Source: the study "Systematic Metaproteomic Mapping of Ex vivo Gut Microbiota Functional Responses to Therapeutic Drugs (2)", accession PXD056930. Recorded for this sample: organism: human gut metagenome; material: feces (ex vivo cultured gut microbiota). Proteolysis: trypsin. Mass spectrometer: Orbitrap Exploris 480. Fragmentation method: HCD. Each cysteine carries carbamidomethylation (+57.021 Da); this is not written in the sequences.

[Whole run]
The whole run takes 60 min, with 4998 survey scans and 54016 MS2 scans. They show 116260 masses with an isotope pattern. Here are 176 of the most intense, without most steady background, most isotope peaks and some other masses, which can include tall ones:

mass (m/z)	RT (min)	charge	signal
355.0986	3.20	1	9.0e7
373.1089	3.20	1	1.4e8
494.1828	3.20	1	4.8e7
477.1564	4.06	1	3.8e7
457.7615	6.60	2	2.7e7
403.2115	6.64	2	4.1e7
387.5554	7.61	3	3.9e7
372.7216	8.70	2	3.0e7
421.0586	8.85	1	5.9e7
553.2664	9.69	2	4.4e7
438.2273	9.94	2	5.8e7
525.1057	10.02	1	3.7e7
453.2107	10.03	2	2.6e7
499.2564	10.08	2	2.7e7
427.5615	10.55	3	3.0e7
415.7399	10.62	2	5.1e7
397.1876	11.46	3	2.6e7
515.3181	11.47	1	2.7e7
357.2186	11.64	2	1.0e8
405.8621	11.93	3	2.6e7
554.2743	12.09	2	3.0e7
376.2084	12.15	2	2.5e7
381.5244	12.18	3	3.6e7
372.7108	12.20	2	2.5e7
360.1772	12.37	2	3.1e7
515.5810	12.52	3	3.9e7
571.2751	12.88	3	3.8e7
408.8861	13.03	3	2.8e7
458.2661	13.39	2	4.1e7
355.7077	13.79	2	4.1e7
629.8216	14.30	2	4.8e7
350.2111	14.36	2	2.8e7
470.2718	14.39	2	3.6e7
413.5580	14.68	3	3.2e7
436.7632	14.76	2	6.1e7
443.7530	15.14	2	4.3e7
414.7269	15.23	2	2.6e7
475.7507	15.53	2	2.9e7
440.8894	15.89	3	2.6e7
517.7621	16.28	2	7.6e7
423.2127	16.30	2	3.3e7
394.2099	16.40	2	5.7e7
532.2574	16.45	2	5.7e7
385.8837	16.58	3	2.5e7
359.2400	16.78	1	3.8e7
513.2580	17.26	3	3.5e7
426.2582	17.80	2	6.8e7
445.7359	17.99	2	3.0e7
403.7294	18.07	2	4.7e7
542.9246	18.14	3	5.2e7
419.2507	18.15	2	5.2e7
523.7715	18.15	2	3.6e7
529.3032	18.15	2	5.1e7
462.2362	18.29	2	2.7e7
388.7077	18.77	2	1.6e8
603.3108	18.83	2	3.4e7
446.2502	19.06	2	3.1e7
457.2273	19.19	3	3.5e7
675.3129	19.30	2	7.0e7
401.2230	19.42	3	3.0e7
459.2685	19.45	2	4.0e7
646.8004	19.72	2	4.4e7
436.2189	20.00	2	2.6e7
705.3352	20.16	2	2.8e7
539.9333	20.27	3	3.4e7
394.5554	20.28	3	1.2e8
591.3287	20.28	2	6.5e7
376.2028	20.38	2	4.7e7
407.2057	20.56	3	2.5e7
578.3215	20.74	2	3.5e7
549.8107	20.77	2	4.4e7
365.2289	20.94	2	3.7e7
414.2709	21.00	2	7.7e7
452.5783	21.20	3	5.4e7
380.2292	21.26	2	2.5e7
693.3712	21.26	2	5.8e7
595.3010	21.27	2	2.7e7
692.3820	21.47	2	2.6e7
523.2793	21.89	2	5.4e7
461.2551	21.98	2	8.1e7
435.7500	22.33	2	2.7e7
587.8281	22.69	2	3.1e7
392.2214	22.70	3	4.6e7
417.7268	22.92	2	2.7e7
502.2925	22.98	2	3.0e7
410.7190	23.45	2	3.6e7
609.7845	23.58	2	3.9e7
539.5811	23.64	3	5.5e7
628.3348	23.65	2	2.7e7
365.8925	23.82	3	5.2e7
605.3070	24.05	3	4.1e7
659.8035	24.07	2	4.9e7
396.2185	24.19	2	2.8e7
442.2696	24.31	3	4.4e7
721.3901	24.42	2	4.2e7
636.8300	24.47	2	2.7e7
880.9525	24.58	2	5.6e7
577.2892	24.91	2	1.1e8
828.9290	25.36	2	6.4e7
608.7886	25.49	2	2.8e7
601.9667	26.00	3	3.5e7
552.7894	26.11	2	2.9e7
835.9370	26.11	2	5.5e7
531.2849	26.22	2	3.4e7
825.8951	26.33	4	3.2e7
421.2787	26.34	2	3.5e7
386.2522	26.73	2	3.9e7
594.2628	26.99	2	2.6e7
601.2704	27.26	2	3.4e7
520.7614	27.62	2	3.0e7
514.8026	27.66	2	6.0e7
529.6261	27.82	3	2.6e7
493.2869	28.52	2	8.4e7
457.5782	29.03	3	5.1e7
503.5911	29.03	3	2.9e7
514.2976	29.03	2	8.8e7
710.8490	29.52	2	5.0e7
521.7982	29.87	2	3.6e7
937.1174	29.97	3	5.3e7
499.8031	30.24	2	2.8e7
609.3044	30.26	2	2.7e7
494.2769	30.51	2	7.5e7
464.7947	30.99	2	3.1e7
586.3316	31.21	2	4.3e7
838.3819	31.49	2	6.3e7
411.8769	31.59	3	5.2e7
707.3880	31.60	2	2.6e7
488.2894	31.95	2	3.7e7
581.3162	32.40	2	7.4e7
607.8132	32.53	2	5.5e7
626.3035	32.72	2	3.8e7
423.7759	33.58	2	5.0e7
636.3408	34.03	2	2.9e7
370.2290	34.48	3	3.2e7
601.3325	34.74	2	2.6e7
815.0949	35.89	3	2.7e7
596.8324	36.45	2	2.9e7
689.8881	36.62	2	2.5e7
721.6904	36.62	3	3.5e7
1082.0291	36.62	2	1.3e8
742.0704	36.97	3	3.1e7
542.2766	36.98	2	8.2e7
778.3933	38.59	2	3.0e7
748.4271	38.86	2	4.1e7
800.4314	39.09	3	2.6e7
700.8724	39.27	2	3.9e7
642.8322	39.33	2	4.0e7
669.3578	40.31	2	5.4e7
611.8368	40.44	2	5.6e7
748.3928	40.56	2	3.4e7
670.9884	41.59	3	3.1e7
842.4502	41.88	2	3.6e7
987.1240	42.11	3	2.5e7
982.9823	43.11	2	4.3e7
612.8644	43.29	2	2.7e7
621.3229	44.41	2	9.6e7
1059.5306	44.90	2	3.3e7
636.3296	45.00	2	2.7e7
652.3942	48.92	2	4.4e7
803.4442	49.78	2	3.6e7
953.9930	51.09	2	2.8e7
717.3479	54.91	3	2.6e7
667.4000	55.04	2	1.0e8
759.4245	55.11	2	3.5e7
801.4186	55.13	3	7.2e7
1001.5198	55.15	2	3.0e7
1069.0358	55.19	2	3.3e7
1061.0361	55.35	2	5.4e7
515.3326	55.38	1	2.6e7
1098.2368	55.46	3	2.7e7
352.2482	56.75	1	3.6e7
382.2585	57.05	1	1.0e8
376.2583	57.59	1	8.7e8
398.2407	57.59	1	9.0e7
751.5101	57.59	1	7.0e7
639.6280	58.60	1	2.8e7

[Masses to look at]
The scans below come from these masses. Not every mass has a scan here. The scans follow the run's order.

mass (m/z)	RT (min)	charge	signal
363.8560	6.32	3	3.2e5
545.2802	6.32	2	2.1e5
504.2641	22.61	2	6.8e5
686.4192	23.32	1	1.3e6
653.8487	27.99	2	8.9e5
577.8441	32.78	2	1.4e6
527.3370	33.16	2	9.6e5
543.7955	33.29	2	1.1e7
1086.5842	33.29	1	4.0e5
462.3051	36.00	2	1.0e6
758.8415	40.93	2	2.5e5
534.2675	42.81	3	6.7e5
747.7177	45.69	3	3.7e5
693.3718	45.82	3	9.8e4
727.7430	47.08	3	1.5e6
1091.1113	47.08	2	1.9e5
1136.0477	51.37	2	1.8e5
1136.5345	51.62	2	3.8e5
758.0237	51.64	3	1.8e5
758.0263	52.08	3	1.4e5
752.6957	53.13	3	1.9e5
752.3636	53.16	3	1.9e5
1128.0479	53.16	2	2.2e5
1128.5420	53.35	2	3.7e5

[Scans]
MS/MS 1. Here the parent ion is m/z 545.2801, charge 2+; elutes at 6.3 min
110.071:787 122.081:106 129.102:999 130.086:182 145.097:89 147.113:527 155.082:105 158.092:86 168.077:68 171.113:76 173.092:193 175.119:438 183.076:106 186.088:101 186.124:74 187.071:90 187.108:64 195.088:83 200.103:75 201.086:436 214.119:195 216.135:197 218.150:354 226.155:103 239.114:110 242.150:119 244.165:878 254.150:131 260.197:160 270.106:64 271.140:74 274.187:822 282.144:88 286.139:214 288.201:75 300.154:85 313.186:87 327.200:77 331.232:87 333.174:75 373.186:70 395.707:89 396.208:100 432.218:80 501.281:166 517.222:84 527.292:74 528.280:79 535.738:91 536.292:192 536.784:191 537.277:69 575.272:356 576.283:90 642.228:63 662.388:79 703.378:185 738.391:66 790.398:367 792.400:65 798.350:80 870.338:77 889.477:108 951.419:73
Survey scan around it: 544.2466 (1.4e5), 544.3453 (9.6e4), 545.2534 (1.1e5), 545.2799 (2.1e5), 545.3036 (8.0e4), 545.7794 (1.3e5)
Fragment assignments:
y1	175.119
y2	274.187
y5	575.272
y6	703.378
y7	790.398
y7++	395.707
y8	889.477
b2	201.086
b3	300.154
y1-NH3	158.092
b2-H2O	183.076
b3-H2O	282.144
b8-H2O	798.350
a2	173.092
Assignment: EAVSKGEDVR (firm, 99%)

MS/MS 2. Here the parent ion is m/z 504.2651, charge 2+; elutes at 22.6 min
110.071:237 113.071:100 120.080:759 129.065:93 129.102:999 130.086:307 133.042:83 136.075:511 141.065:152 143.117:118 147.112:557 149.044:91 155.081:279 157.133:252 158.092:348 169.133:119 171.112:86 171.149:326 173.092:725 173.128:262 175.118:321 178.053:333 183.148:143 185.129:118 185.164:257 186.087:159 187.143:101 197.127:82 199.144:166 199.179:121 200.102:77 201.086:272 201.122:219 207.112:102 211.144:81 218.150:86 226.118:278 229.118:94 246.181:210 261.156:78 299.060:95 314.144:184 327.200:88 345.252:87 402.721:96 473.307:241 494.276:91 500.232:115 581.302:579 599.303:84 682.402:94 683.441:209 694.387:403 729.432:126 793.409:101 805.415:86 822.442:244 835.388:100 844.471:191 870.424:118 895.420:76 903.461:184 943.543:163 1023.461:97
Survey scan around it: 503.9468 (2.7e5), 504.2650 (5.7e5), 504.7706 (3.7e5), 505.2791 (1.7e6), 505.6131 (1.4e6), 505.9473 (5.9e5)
Fragment assignments:
y1	175.118
y4	494.276
y5	581.302
y6	694.387
y7	822.442
b2	186.087
b3	314.144
y7-NH3	805.415
y7-H2O++	402.721
a2	158.092
F immonium	120.080
Assignment: NAQISFATR (firm, 99%)

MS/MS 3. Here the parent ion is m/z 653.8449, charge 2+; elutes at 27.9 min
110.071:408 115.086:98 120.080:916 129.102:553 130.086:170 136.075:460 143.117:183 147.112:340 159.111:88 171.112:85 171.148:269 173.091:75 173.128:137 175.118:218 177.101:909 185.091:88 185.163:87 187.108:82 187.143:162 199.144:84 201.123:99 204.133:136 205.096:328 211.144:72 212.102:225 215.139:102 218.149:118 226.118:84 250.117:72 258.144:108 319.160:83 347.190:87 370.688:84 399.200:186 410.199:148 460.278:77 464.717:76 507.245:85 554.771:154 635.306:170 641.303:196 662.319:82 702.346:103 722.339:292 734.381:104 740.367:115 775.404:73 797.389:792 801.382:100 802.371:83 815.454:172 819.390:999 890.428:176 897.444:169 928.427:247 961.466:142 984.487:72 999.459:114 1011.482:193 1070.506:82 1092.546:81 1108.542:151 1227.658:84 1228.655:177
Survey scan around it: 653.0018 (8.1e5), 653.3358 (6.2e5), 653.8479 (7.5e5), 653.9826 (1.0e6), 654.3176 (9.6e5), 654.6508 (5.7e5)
Fragment assignments:
y1	147.112
y2	218.149
y7	734.381
y8	897.444
y9	1011.482
y10	1108.542
y10++	554.771
b2	199.144
y1-H2O	129.102
y1-NH3	130.086
y2-NH3	201.123
a2	171.148
Y immonium	136.075
Assignment: VVPNYNTMGLAK (firm, 99%)

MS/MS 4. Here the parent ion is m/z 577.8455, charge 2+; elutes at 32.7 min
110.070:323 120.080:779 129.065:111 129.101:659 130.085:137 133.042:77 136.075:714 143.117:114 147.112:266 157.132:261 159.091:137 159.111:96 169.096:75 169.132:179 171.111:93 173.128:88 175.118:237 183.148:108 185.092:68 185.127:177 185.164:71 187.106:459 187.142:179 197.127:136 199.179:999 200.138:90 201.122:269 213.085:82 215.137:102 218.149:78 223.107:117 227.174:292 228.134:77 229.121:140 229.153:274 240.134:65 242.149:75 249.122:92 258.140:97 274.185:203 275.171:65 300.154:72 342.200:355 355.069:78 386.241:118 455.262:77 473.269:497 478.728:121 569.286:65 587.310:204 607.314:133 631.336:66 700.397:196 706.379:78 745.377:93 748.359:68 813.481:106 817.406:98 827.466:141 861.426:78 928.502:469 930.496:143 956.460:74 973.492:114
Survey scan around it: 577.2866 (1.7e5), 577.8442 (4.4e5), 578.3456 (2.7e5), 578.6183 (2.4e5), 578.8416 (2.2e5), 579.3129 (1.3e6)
Fragment assignments:
y1	147.112
y2	275.171
y4	473.269
y5	587.310
y6	700.397
y7	813.481
y8	928.502
b2	227.174
b3	342.200
y1-H2O	129.101
y1-NH3	130.085
y2-NH3	258.140
y4-H2O	455.262
a2	199.179
Assignment: LIDIINPTQK (firm, 99%)

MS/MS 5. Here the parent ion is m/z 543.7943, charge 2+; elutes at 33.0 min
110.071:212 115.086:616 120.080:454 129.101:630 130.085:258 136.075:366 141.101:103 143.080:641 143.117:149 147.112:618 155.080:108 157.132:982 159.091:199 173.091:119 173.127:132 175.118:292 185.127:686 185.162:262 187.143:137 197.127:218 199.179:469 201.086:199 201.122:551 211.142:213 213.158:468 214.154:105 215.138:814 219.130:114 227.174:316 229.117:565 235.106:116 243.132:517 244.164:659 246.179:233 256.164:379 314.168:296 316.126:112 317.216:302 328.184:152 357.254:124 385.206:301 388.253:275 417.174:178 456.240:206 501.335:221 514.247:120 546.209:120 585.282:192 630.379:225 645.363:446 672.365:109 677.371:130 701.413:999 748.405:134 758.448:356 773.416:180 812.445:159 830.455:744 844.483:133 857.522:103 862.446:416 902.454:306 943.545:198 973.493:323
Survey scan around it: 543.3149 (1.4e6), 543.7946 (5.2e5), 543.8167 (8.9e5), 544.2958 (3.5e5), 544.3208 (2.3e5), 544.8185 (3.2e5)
Fragment assignments:
y1	147.112
y2	244.164
y5	672.365
y6	773.416
y7	902.454
y8	973.493
b2	185.127
b3	314.168
y1-H2O	129.101
y1-NH3	130.085
a2	157.132
int(ETW)	417.174
W immonium	159.091
Assignment: IAETWELPK (firm, 99%)
Apparently also in the isolation window: AALEAELAAVK, charge 2, m/z 543.31; its peaks: b2 143.080, y2 246.179, b3 256.164, y3 317.216, b4 385.206, y4 388.253, b5 456.240, y5 501.335, b6 585.282, y6 630.379, y7 701.413, y8 830.455, y9 943.545

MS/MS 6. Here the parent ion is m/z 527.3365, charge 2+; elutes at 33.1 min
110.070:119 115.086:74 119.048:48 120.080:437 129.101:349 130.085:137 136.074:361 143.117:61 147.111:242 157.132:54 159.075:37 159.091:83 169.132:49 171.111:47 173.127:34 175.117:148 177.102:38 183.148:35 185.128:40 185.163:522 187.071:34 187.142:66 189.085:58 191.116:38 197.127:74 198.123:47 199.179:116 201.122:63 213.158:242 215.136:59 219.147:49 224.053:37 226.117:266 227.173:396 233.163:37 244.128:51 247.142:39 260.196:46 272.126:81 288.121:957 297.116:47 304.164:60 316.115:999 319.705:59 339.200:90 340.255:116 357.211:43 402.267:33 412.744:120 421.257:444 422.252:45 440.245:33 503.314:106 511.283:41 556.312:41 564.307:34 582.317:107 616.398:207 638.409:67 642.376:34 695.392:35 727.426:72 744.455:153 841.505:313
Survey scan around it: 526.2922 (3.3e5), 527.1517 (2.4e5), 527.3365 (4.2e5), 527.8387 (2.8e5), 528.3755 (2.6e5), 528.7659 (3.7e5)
Fragment assignments:
y1	147.111
y2	260.196
y4	402.267
y5	503.314
y6	616.398
y7	744.455
y8	841.505
y8++	421.257
b2	213.158
y1-H2O	129.101
y1-NH3	130.085
y7-NH3	727.426
y8-NH3++	412.744
a2	185.163
int(TAA-H2O)	226.117
int(TAA)	244.128
int(PQL)	339.200
int(LTAA)	357.211
int(PQLT)	440.245
int(PQLTA)	511.283
int(PQLTAA)	582.317
Assignment: IVPQLTAALK (firm, 99%)

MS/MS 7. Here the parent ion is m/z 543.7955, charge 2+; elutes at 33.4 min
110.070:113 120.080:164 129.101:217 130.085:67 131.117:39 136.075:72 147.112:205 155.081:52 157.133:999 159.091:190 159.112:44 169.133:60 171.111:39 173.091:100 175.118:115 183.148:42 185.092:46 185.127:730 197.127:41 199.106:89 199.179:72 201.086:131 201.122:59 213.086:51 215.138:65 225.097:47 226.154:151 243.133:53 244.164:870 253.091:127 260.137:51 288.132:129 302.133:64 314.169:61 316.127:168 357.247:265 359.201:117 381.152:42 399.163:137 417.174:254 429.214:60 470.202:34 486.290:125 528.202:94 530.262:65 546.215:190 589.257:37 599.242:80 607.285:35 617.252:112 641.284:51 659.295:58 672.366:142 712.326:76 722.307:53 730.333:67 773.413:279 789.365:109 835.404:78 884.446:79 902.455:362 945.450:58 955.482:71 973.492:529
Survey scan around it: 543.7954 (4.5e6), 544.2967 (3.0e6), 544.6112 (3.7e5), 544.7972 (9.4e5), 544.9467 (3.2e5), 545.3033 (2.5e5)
The same precursor as scan 5 and at about the same time. The peaks in common include scan 5's b2, b3, y1, y2, y5, y6, y7 and y8.
Fragment assignments:
y1	147.112
y2	244.164
y3	357.247
y4	486.290
y5	672.366
y6	773.413
y7	902.455
y8	973.492
b2	185.127
b3	314.169
b6	730.333
y1-H2O	129.101
y1-NH3	130.085
y2-H2O	226.154
y7-H2O	884.446
y8-H2O	955.482
b6-H2O	712.326
a2	157.133
int(AE-CO)	173.091
int(AE)	201.086
int(EL-CO)	215.138
int(EL)	243.133
int(TW-CO)	260.137
int(TW)	288.132
int(AET)	302.133
int(WE)	316.127
int(ETW-H2O)	399.163
int(ETW)	417.174
int(WEL)	429.214
int(ETWE)	546.215
W immonium	159.091
Assignment: IAETWELPK (firm, 99%)

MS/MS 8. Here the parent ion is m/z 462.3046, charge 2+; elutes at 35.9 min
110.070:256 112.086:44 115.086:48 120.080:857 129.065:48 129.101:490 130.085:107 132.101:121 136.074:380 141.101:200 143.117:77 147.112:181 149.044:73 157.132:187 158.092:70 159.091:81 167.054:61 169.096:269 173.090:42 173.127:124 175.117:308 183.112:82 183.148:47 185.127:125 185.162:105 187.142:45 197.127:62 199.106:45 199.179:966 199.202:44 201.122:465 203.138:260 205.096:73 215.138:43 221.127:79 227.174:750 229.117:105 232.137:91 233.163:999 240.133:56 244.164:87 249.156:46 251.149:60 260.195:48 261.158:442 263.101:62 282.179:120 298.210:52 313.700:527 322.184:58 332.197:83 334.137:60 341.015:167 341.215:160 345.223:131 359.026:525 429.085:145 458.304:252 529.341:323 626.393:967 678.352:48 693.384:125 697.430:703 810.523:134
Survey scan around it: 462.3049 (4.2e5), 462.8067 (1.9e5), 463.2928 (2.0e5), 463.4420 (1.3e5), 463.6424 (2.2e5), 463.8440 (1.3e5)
Fragment assignments:
y1	175.117
y2	232.137
y3	345.223
y4	458.304
y5	529.341
y6	626.393
y6++	313.700
y7	697.430
b2	227.174
b3	298.210
y1-NH3	158.092
a2	199.179
int(APA)	240.133
int(LAP)	282.179
R-NH3 immonium	112.086
Assignment: LLAPALLGR (firm, 99%)

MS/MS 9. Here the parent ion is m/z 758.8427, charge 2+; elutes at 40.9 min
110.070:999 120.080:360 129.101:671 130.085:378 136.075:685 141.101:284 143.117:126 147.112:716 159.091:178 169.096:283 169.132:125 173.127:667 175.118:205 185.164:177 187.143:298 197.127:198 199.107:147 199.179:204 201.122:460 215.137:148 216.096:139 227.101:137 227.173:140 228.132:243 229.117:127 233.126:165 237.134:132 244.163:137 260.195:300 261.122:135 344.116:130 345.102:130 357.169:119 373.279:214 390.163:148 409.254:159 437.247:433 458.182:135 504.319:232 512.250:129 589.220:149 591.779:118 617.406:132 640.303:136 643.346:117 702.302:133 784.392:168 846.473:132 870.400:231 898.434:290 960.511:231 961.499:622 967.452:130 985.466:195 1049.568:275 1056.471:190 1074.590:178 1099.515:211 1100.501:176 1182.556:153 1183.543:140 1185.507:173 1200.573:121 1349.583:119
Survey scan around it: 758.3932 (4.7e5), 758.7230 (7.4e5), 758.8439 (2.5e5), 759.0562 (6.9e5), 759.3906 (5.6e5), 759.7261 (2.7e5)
Fragment assignments:
y1	147.112
y4	512.250
y6	640.303
y8	870.400
y9	1056.471
y10	1185.507
b2	169.096
y1-H2O	129.101
y1-NH3	130.085
y2-NH3	261.122
a2	141.101
int(PYE)	390.163
F immonium	120.080
Y immonium	136.075
W immonium	159.091
Assignment: APYEWTEGAFSMK (firm, 99%)

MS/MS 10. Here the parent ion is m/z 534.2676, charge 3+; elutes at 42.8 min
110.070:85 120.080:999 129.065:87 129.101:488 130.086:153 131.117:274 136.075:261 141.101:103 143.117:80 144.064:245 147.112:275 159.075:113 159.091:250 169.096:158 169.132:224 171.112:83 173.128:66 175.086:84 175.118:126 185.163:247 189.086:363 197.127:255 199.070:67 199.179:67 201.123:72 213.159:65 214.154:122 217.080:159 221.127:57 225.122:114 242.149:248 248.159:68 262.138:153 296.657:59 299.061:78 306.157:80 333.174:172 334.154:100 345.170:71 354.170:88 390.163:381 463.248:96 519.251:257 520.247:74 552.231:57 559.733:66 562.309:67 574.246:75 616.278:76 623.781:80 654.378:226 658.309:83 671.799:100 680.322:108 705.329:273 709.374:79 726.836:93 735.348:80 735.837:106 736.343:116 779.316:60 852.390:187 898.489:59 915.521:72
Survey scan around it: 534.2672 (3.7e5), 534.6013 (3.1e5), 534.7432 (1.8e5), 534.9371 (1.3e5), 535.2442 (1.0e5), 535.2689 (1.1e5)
Fragment assignments:
y1	147.112
y2	248.159
y4	463.248
y10++	574.246
y11++	623.781
y12++	680.322
b2	242.149
b7	779.316
y1-H2O	129.101
y1-NH3	130.086
y13-H2O++	735.348
y13-NH3++	735.837
b2-NH3	225.122
a2	214.154
F immonium	120.080
y13-NH3++ isotope	736.343
Assignment: IQLVGDDLFVTNTK, carrying a calcium ion in place of two protons (+37.947 Da) at an undetermined site (good, 90%)

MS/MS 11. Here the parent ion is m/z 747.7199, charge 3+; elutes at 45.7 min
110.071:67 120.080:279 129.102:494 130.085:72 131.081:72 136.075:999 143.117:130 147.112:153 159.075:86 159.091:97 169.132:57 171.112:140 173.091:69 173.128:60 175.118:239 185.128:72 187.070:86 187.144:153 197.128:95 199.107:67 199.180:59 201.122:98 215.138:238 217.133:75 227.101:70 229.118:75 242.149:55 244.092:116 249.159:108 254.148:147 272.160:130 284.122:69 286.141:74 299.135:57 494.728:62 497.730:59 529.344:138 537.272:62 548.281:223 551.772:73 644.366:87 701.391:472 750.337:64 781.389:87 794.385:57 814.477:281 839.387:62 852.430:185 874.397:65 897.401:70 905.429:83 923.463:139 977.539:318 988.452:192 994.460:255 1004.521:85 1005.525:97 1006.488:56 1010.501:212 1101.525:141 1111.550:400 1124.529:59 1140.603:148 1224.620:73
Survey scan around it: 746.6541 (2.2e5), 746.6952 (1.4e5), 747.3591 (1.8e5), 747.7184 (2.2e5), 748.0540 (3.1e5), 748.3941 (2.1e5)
Fragment assignments:
y1	175.118
y4	529.344
y5	644.366
y6	701.391
y7	814.477
y8	977.539
y9	1140.603
b2	159.075
b8	874.397
b9	988.452
b9++	494.728
b10	1101.525
a2	131.081
int(IGD)	286.141
Y immonium	136.075
Assignment: SANCLKAENIYYIGDLIQR (firm, 99%)

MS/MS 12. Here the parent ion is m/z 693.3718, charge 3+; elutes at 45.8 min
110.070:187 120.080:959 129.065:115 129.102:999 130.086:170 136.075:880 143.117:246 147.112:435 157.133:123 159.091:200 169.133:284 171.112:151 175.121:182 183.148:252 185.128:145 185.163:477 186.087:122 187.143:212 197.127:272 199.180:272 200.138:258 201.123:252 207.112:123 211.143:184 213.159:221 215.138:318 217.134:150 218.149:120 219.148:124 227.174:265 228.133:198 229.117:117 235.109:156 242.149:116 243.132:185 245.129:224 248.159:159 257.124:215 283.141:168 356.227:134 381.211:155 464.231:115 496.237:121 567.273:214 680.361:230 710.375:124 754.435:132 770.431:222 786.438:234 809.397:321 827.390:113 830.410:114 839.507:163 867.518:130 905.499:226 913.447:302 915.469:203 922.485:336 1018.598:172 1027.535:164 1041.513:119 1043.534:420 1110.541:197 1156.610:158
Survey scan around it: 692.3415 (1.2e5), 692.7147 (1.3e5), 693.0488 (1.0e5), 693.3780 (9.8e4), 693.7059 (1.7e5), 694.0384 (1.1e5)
Fragment assignments:
y1	147.112
y2	218.149
y3	381.211
y4	496.237
y5	567.273
y6	680.361
y7	809.397
y8	922.485
b3	356.227
b7	786.438
b8	915.469
b9	1043.534
b10	1156.610
y1-H2O	129.102
y1-NH3	130.086
y2-H2O	200.138
y2-NH3	201.123
b2-NH3	211.143
Y immonium	136.075
Assignment: KVQTLTDEQILELADYAK (firm, 99%)

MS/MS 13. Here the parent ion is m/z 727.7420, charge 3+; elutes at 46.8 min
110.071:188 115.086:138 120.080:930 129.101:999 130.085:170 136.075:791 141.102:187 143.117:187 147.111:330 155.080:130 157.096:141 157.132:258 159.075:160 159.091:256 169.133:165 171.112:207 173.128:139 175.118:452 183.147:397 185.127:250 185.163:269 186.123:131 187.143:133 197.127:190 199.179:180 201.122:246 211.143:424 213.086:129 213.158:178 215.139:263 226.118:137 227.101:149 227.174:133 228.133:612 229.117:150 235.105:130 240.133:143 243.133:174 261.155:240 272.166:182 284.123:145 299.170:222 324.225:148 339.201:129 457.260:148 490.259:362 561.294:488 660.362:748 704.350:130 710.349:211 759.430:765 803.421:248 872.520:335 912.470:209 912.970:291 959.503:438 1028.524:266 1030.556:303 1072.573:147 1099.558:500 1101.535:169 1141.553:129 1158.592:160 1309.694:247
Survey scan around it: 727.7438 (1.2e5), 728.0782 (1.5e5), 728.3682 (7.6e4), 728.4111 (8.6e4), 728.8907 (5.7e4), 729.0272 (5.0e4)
Fragment assignments:
y1	147.111
y3	261.155
y5	490.259
y6	561.294
y7	660.362
y8	759.430
y9	872.520
b3	228.133
b10	1028.524
b11	1099.558
b13	1309.694
y1-H2O	129.101
y1-NH3	130.085
y2-H2O	186.123
int(PLI)	324.225
Assignment: GAVETAEKLEAPLIVVATQGGK (good, 90%)

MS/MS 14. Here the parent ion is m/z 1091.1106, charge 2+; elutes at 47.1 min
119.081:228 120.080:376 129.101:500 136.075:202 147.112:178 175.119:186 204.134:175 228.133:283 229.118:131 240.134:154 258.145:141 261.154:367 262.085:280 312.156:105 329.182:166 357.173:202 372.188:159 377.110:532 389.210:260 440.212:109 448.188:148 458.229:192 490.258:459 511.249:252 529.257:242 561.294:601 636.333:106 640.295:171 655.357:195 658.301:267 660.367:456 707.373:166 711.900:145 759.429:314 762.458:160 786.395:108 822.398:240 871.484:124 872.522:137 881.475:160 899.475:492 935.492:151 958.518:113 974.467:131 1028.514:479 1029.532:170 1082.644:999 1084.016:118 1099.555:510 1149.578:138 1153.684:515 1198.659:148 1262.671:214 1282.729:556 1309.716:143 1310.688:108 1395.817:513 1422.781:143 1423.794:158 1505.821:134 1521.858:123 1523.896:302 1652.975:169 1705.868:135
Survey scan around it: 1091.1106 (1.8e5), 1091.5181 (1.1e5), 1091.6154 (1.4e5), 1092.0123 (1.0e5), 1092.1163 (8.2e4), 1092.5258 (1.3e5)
The same neutral mass as scan 13, at another charge and at about the same time. The peaks in common include scan 13's b13, y1, y3, y5, y6, y7, y8 and y9.
Fragment assignments:
y1	147.112
y2	204.134
y3	261.154
y4	389.210
y5	490.258
y6	561.294
y7	660.367
y8	759.429
y9	872.522
y11	1082.644
y12	1153.684
y13	1282.729
y14	1395.817
y15	1523.896
y15++	762.458
y16	1652.975
b3	228.133
b4	357.173
b5	458.229
b6	529.257
b7	658.301
b8	786.395
b9	899.475
b10	1028.514
b11	1099.555
b13	1309.716
b13++	655.357
b14	1422.781
b14++	711.900
b15	1521.858
y1-H2O	129.101
y4-NH3	372.188
b5-H2O	440.212
b6-H2O	511.249
b7-H2O	640.295
b9-H2O	881.475
a4	329.182
a9	871.484
int(VE)	229.118
int(EK-H2O)	240.134
int(EK)	258.145
b14 isotope	1423.794
Assignment: GAVETAEKLEAPLIVVATQGGK (firm, 99%)

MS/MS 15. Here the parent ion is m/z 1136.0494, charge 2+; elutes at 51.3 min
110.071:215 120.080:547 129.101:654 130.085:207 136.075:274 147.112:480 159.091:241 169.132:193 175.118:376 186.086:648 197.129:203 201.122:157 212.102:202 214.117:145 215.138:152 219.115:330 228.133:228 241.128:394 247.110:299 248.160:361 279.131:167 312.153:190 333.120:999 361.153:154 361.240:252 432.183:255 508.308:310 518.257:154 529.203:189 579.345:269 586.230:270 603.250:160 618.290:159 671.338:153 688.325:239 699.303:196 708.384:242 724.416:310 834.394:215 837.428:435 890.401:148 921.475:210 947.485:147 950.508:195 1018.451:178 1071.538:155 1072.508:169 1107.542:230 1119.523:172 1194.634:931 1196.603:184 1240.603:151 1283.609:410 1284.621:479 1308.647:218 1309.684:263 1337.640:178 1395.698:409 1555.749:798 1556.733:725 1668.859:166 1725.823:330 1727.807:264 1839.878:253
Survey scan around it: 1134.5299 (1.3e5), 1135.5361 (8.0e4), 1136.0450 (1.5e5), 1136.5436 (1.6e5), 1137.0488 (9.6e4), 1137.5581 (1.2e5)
Fragment assignments:
y1	147.112
y2	248.160
y3	361.240
y4	508.308
y5	579.345
y6	708.384
y7	837.428
y8	950.508
y10	1194.634
y11	1308.647
y12	1395.698
y13	1555.749
y15	1725.823
y16	1839.878
y19++	1107.542
b2	186.086
b3	333.120
b4	432.183
b6	603.250
y1-H2O	129.101
y1-NH3	130.085
b5-NH3	529.203
b6-NH3	586.230
b7-NH3	699.303
int(LT-H2O)	197.129
int(NP)	212.102
int(VN)	214.117
int(LT)	215.138
int(M[Oxidation]V-CO)	219.115
int(M[Oxidation]V)	247.110
int(M[Oxidation]VN)	361.153
F immonium	120.080
Assignment: GQM[Oxidation]VNGICSNPFLEEAFLTK (firm, 99%)

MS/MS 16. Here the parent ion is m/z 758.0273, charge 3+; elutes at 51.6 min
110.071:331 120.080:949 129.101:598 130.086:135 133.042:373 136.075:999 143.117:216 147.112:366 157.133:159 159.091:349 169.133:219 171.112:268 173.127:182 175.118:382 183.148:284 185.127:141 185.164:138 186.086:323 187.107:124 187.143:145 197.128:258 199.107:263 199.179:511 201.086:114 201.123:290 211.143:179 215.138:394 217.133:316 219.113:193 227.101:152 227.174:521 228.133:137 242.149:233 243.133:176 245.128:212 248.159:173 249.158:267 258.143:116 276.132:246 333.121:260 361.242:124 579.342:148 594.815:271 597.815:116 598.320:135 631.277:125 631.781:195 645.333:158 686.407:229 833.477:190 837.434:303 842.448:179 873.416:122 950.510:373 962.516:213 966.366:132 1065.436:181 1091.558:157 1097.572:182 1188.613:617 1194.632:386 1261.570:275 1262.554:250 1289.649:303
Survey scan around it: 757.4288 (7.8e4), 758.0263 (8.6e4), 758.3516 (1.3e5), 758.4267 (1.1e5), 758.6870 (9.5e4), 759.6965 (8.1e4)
Compared with scan 15, this peptide measures about 0.98 Da heavier. Recurring here: scan 15's b3, y1, y2, y3, y5, y7, y8 and y10.
Fragment assignments:
y1	147.112
y2	248.159
y3	361.242
y5	579.342
y7	837.434
y8	950.510
y9	1097.572
y10	1194.632
y10++	597.815
b2	186.086
b3	333.121
y1-H2O	129.101
y1-NH3	130.086
F immonium	120.080
C(cam) immonium	133.042
y10++ isotope	598.320
Assignment: GQM[Oxidation]VN[Deamidated]GICSNPFLEEAFLTK (fair, 75%); alternatively GQM[Oxidation]VNGICSN[Deamidated]PFLEEAFLTK (speculative, 10%)

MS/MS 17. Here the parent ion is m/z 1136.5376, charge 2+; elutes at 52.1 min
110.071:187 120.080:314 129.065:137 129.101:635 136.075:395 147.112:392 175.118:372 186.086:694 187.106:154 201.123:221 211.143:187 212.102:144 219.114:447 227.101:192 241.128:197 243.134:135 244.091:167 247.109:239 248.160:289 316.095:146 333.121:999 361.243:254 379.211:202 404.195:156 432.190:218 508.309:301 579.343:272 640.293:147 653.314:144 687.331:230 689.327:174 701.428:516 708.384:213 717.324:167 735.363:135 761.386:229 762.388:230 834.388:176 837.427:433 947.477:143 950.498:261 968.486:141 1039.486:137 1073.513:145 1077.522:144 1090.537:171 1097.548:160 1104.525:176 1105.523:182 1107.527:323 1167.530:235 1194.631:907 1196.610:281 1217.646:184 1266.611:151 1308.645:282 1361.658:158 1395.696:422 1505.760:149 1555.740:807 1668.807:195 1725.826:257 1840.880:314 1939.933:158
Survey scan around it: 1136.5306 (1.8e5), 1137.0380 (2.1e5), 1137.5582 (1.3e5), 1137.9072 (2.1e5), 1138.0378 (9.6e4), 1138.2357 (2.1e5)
Compared with scan 15, this peptide measures about 0.98 Da heavier. Recurring here: scan 15's y5, y6, y7, y8, y10, y12, y13 and y15. Shifted by that mass: scan 15's y16 to 1840.880.
Fragment assignments:
y1	147.112
y2	248.160
y3	361.243
y4	508.309
y5	579.343
y6	708.384
y7	837.427
y8	950.498
y10	1194.631
y12	1395.696
y13	1555.740
y14	1668.807
y15	1725.826
y16	1840.880
y17	1939.933
b2	186.086
b3	333.121
b4	432.190
b7	717.324
y1-H2O	129.101
b3-NH3	316.095
a4	404.195
a7	689.327
precursor-CH4SO++	1104.525
int(NP)	212.102
int(M[Oxidation]V-CO)	219.114
int(LE)	243.134
int(M[Oxidation]V)	247.109
int(PFLEEA)	687.331
F immonium	120.080
Assignment: GQM[Oxidation]VN[Deamidated]GICSNPFLEEAFLTK (firm, 99%)

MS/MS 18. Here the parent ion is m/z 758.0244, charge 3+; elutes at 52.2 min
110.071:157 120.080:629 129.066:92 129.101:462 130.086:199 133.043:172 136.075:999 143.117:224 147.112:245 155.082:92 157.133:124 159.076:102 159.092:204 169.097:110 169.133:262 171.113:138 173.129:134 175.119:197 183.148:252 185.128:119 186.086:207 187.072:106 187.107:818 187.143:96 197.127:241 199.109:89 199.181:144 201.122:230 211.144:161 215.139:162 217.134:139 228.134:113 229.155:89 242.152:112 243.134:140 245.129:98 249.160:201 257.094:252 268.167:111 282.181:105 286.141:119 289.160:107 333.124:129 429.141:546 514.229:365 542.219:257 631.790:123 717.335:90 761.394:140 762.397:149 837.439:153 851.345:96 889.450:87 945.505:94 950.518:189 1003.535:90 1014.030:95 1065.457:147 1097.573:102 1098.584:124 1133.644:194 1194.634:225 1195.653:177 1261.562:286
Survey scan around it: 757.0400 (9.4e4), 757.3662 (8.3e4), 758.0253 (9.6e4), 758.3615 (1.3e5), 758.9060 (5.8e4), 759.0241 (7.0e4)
The same neutral mass as scan 17, in a different charge state and at about the same time. Recurring here: scan 17's b2, b3, b7, y1, y7, y8 and y10.
Fragment assignments:
y1	147.112
y7	837.439
y8	950.518
y9	1097.573
y10	1194.634
b2	186.086
b3	333.124
b7	717.335
y1-H2O	129.101
y1-NH3	130.086
F immonium	120.080
C(cam) immonium	133.043
y9 isotope	1098.584
Assignment: GQM[Oxidation]VN[Deamidated]GICSNPFLEEAFLTK (fair, 70%); alternatively GQM[Oxidation]VNGICSN[Deamidated]PFLEEAFLTK (speculative, 5%)

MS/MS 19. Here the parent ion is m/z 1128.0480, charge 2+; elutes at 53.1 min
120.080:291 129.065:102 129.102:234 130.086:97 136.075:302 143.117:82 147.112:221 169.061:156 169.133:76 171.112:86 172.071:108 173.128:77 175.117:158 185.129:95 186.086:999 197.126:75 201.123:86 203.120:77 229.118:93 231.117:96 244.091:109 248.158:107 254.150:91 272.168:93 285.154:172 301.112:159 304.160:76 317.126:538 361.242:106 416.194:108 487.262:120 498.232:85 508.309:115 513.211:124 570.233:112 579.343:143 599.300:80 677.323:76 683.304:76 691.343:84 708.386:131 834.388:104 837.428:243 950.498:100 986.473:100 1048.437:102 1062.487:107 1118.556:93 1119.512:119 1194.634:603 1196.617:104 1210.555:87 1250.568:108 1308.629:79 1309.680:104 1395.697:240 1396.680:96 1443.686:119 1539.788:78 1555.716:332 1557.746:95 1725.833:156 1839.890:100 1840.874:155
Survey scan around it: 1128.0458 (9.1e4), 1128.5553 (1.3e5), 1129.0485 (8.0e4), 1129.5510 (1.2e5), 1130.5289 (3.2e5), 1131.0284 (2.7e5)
Against scan 15, the neutral mass is about 16.00 Da lighter. Recurring here: that scan's y6, y7, y8, y10, y12, y13, y15 and y16. Moved by the same mass: scan 15's b3 to 317.126.
Fragment assignments:
y1	147.112
y2	248.158
y3	361.242
y4	508.309
y5	579.343
y6	708.386
y7	837.428
y8	950.498
y10	1194.634
y12	1395.697
y13	1555.716
y15	1725.833
y16	1839.890
b2	186.086
b3	317.126
b4	416.194
y1-H2O	129.102
y1-NH3	130.086
b2-NH3	169.061
b5-NH3	513.211
b6-NH3	570.233
b7-NH3	683.304
precursor-NH3++	1119.512
int(GI-CO)	143.117
int(GI)	171.112
int(NG)	172.071
int(NGI)	285.154
F immonium	120.080
Assignment: GQMVNGICSNPFLEEAFLTK (firm, 99%)

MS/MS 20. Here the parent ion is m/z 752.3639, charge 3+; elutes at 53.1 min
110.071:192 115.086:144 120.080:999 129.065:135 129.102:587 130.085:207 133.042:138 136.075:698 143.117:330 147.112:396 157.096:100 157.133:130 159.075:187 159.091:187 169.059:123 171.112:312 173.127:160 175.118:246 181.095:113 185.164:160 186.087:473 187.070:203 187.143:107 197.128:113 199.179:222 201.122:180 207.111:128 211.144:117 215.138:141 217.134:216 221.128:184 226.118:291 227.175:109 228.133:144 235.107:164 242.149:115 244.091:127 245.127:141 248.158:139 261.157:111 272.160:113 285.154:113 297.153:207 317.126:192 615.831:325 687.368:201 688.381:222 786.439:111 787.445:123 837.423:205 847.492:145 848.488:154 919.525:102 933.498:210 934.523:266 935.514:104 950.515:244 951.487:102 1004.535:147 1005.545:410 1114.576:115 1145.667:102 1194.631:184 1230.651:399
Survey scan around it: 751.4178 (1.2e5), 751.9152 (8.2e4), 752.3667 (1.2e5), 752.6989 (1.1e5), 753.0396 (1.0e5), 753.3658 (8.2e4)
Same neutral mass as scan 19, in a different charge state and at about the same time. Shared peaks include scan 19's b2, b3, y1, y2, y7, y8 and y10.
Fragment assignments:
y1	147.112
y2	248.158
y7	837.423
y8	950.515
y10	1194.631
b2	186.087
b3	317.126
y1-H2O	129.102
y1-NH3	130.085
b2-NH3	169.059
int(NGI)	285.154
F immonium	120.080
C(cam) immonium	133.042
Assignment: GQMVNGICSNPFLEEAFLTK (good, 90%)

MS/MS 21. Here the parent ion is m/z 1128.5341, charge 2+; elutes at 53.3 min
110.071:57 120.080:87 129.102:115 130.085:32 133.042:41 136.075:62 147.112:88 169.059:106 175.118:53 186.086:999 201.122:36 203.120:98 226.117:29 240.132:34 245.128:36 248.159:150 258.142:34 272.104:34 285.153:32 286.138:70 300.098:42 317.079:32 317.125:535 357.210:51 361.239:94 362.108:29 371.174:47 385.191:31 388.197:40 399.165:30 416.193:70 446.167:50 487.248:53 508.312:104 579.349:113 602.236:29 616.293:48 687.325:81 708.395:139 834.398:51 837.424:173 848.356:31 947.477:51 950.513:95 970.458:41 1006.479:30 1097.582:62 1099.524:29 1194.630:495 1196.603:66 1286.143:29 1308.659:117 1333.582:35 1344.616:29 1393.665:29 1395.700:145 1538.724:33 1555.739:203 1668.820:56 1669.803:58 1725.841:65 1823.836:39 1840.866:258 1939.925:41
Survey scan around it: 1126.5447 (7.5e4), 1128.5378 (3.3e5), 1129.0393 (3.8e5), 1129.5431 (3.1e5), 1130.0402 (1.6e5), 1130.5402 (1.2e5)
Relative to scan 19, the neutral mass is about 0.97 Da heavier. The peaks in common include scan 19's y5, y6, y7, y8, y10, y12, y13 and y15. Shifted by that mass: scan 19's y16 to 1840.866.
Fragment assignments:
y1	147.112
y2	248.159
y3	361.239
y4	508.312
y5	579.349
y6	708.395
y7	837.424
y8	950.513
y9	1097.582
y10	1194.630
y11	1308.659
y12	1395.700
y13	1555.739
y14	1668.820
y15	1725.841
y16	1840.866
y17	1939.925
y17++	970.458
b2	186.086
b3	317.125
b4	416.193
y1-H2O	129.102
y1-NH3	130.085
y13-NH3	1538.724
y16-NH3	1823.836
b2-NH3	169.059
b3-NH3	300.098
b4-NH3	399.165
a4	388.197
int(PF)	245.128
int(N[Deamidated]GI)	286.138
int(CSN)	362.108
int(N[Deamidated]GIC)	446.167
int(PFLE)	487.248
int(PFLEE)	616.293
int(PFLEEA)	687.325
F immonium	120.080
C(cam) immonium	133.042
Assignment: GQMVN[Deamidated]GICSNPFLEEAFLTK (good, 90%)

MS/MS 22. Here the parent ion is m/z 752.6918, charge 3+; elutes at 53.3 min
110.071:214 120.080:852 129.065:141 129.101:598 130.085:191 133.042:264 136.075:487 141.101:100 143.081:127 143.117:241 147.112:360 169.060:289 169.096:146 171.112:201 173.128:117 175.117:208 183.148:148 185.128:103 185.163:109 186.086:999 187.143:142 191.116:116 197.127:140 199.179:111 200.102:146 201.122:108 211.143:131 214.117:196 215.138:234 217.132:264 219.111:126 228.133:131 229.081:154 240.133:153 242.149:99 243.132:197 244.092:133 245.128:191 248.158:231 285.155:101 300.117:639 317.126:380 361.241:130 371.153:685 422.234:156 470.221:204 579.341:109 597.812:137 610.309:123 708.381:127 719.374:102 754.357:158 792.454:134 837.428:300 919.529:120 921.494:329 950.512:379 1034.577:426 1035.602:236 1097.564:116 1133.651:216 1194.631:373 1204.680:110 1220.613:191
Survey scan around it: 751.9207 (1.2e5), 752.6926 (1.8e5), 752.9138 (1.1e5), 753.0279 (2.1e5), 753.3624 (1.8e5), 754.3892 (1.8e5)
The same neutral mass as scan 21, at another charge and at about the same time. Shared peaks include that scan's y2, y3, y5, y6, y7, y8, y9 and y10.
Fragment assignments:
y1	147.112
y2	248.158
y3	361.241
y5	579.341
y6	708.381
y7	837.428
y8	950.512
y9	1097.564
y10	1194.631
y10++	597.812
b2	186.086
b3	317.126
y1-H2O	129.101
y1-NH3	130.085
b2-NH3	169.060
F immonium	120.080
C(cam) immonium	133.042
Assignment: GQMVN[Deamidated]GICSNPFLEEAFLTK (fair, 75%); alternatively GQMVNGICSN[Deamidated]PFLEEAFLTK (speculative, 10%)

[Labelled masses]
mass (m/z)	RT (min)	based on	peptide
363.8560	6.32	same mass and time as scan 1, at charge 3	EAVSKGEDVR
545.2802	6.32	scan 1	EAVSKGEDVR
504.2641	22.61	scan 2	NAQISFATR
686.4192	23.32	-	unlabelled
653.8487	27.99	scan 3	VVPNYNTMGLAK
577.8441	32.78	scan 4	LIDIINPTQK
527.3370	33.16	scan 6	IVPQLTAALK
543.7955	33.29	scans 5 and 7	IAETWELPK
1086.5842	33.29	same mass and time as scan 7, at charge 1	IAETWELPK
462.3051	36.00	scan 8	LLAPALLGR
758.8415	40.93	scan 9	APYEWTEGAFSMK
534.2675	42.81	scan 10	IQLVGDDLFVTNTK with a calcium ion in place of two protons (+37.947 Da) (unlocalised)
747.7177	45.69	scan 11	SANCLKAENIYYIGDLIQR
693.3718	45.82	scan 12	KVQTLTDEQILELADYAK
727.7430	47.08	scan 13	GAVETAEKLEAPLIVVATQGGK
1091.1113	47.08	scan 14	GAVETAEKLEAPLIVVATQGGK
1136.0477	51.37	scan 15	GQM[Oxidation]VNGICSNPFLEEAFLTK
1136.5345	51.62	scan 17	GQM[Oxidation]VN[Deamidated]GICSNPFLEEAFLTK
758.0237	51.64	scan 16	GQM[Oxidation]VN[Deamidated]GICSNPFLEEAFLTK (uncertain)
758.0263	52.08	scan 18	GQM[Oxidation]VN[Deamidated]GICSNPFLEEAFLTK (uncertain)
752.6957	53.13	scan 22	GQMVN[Deamidated]GICSNPFLEEAFLTK (uncertain)
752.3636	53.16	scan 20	GQMVNGICSNPFLEEAFLTK
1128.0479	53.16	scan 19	GQMVNGICSNPFLEEAFLTK
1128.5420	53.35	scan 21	GQMVN[Deamidated]GICSNPFLEEAFLTK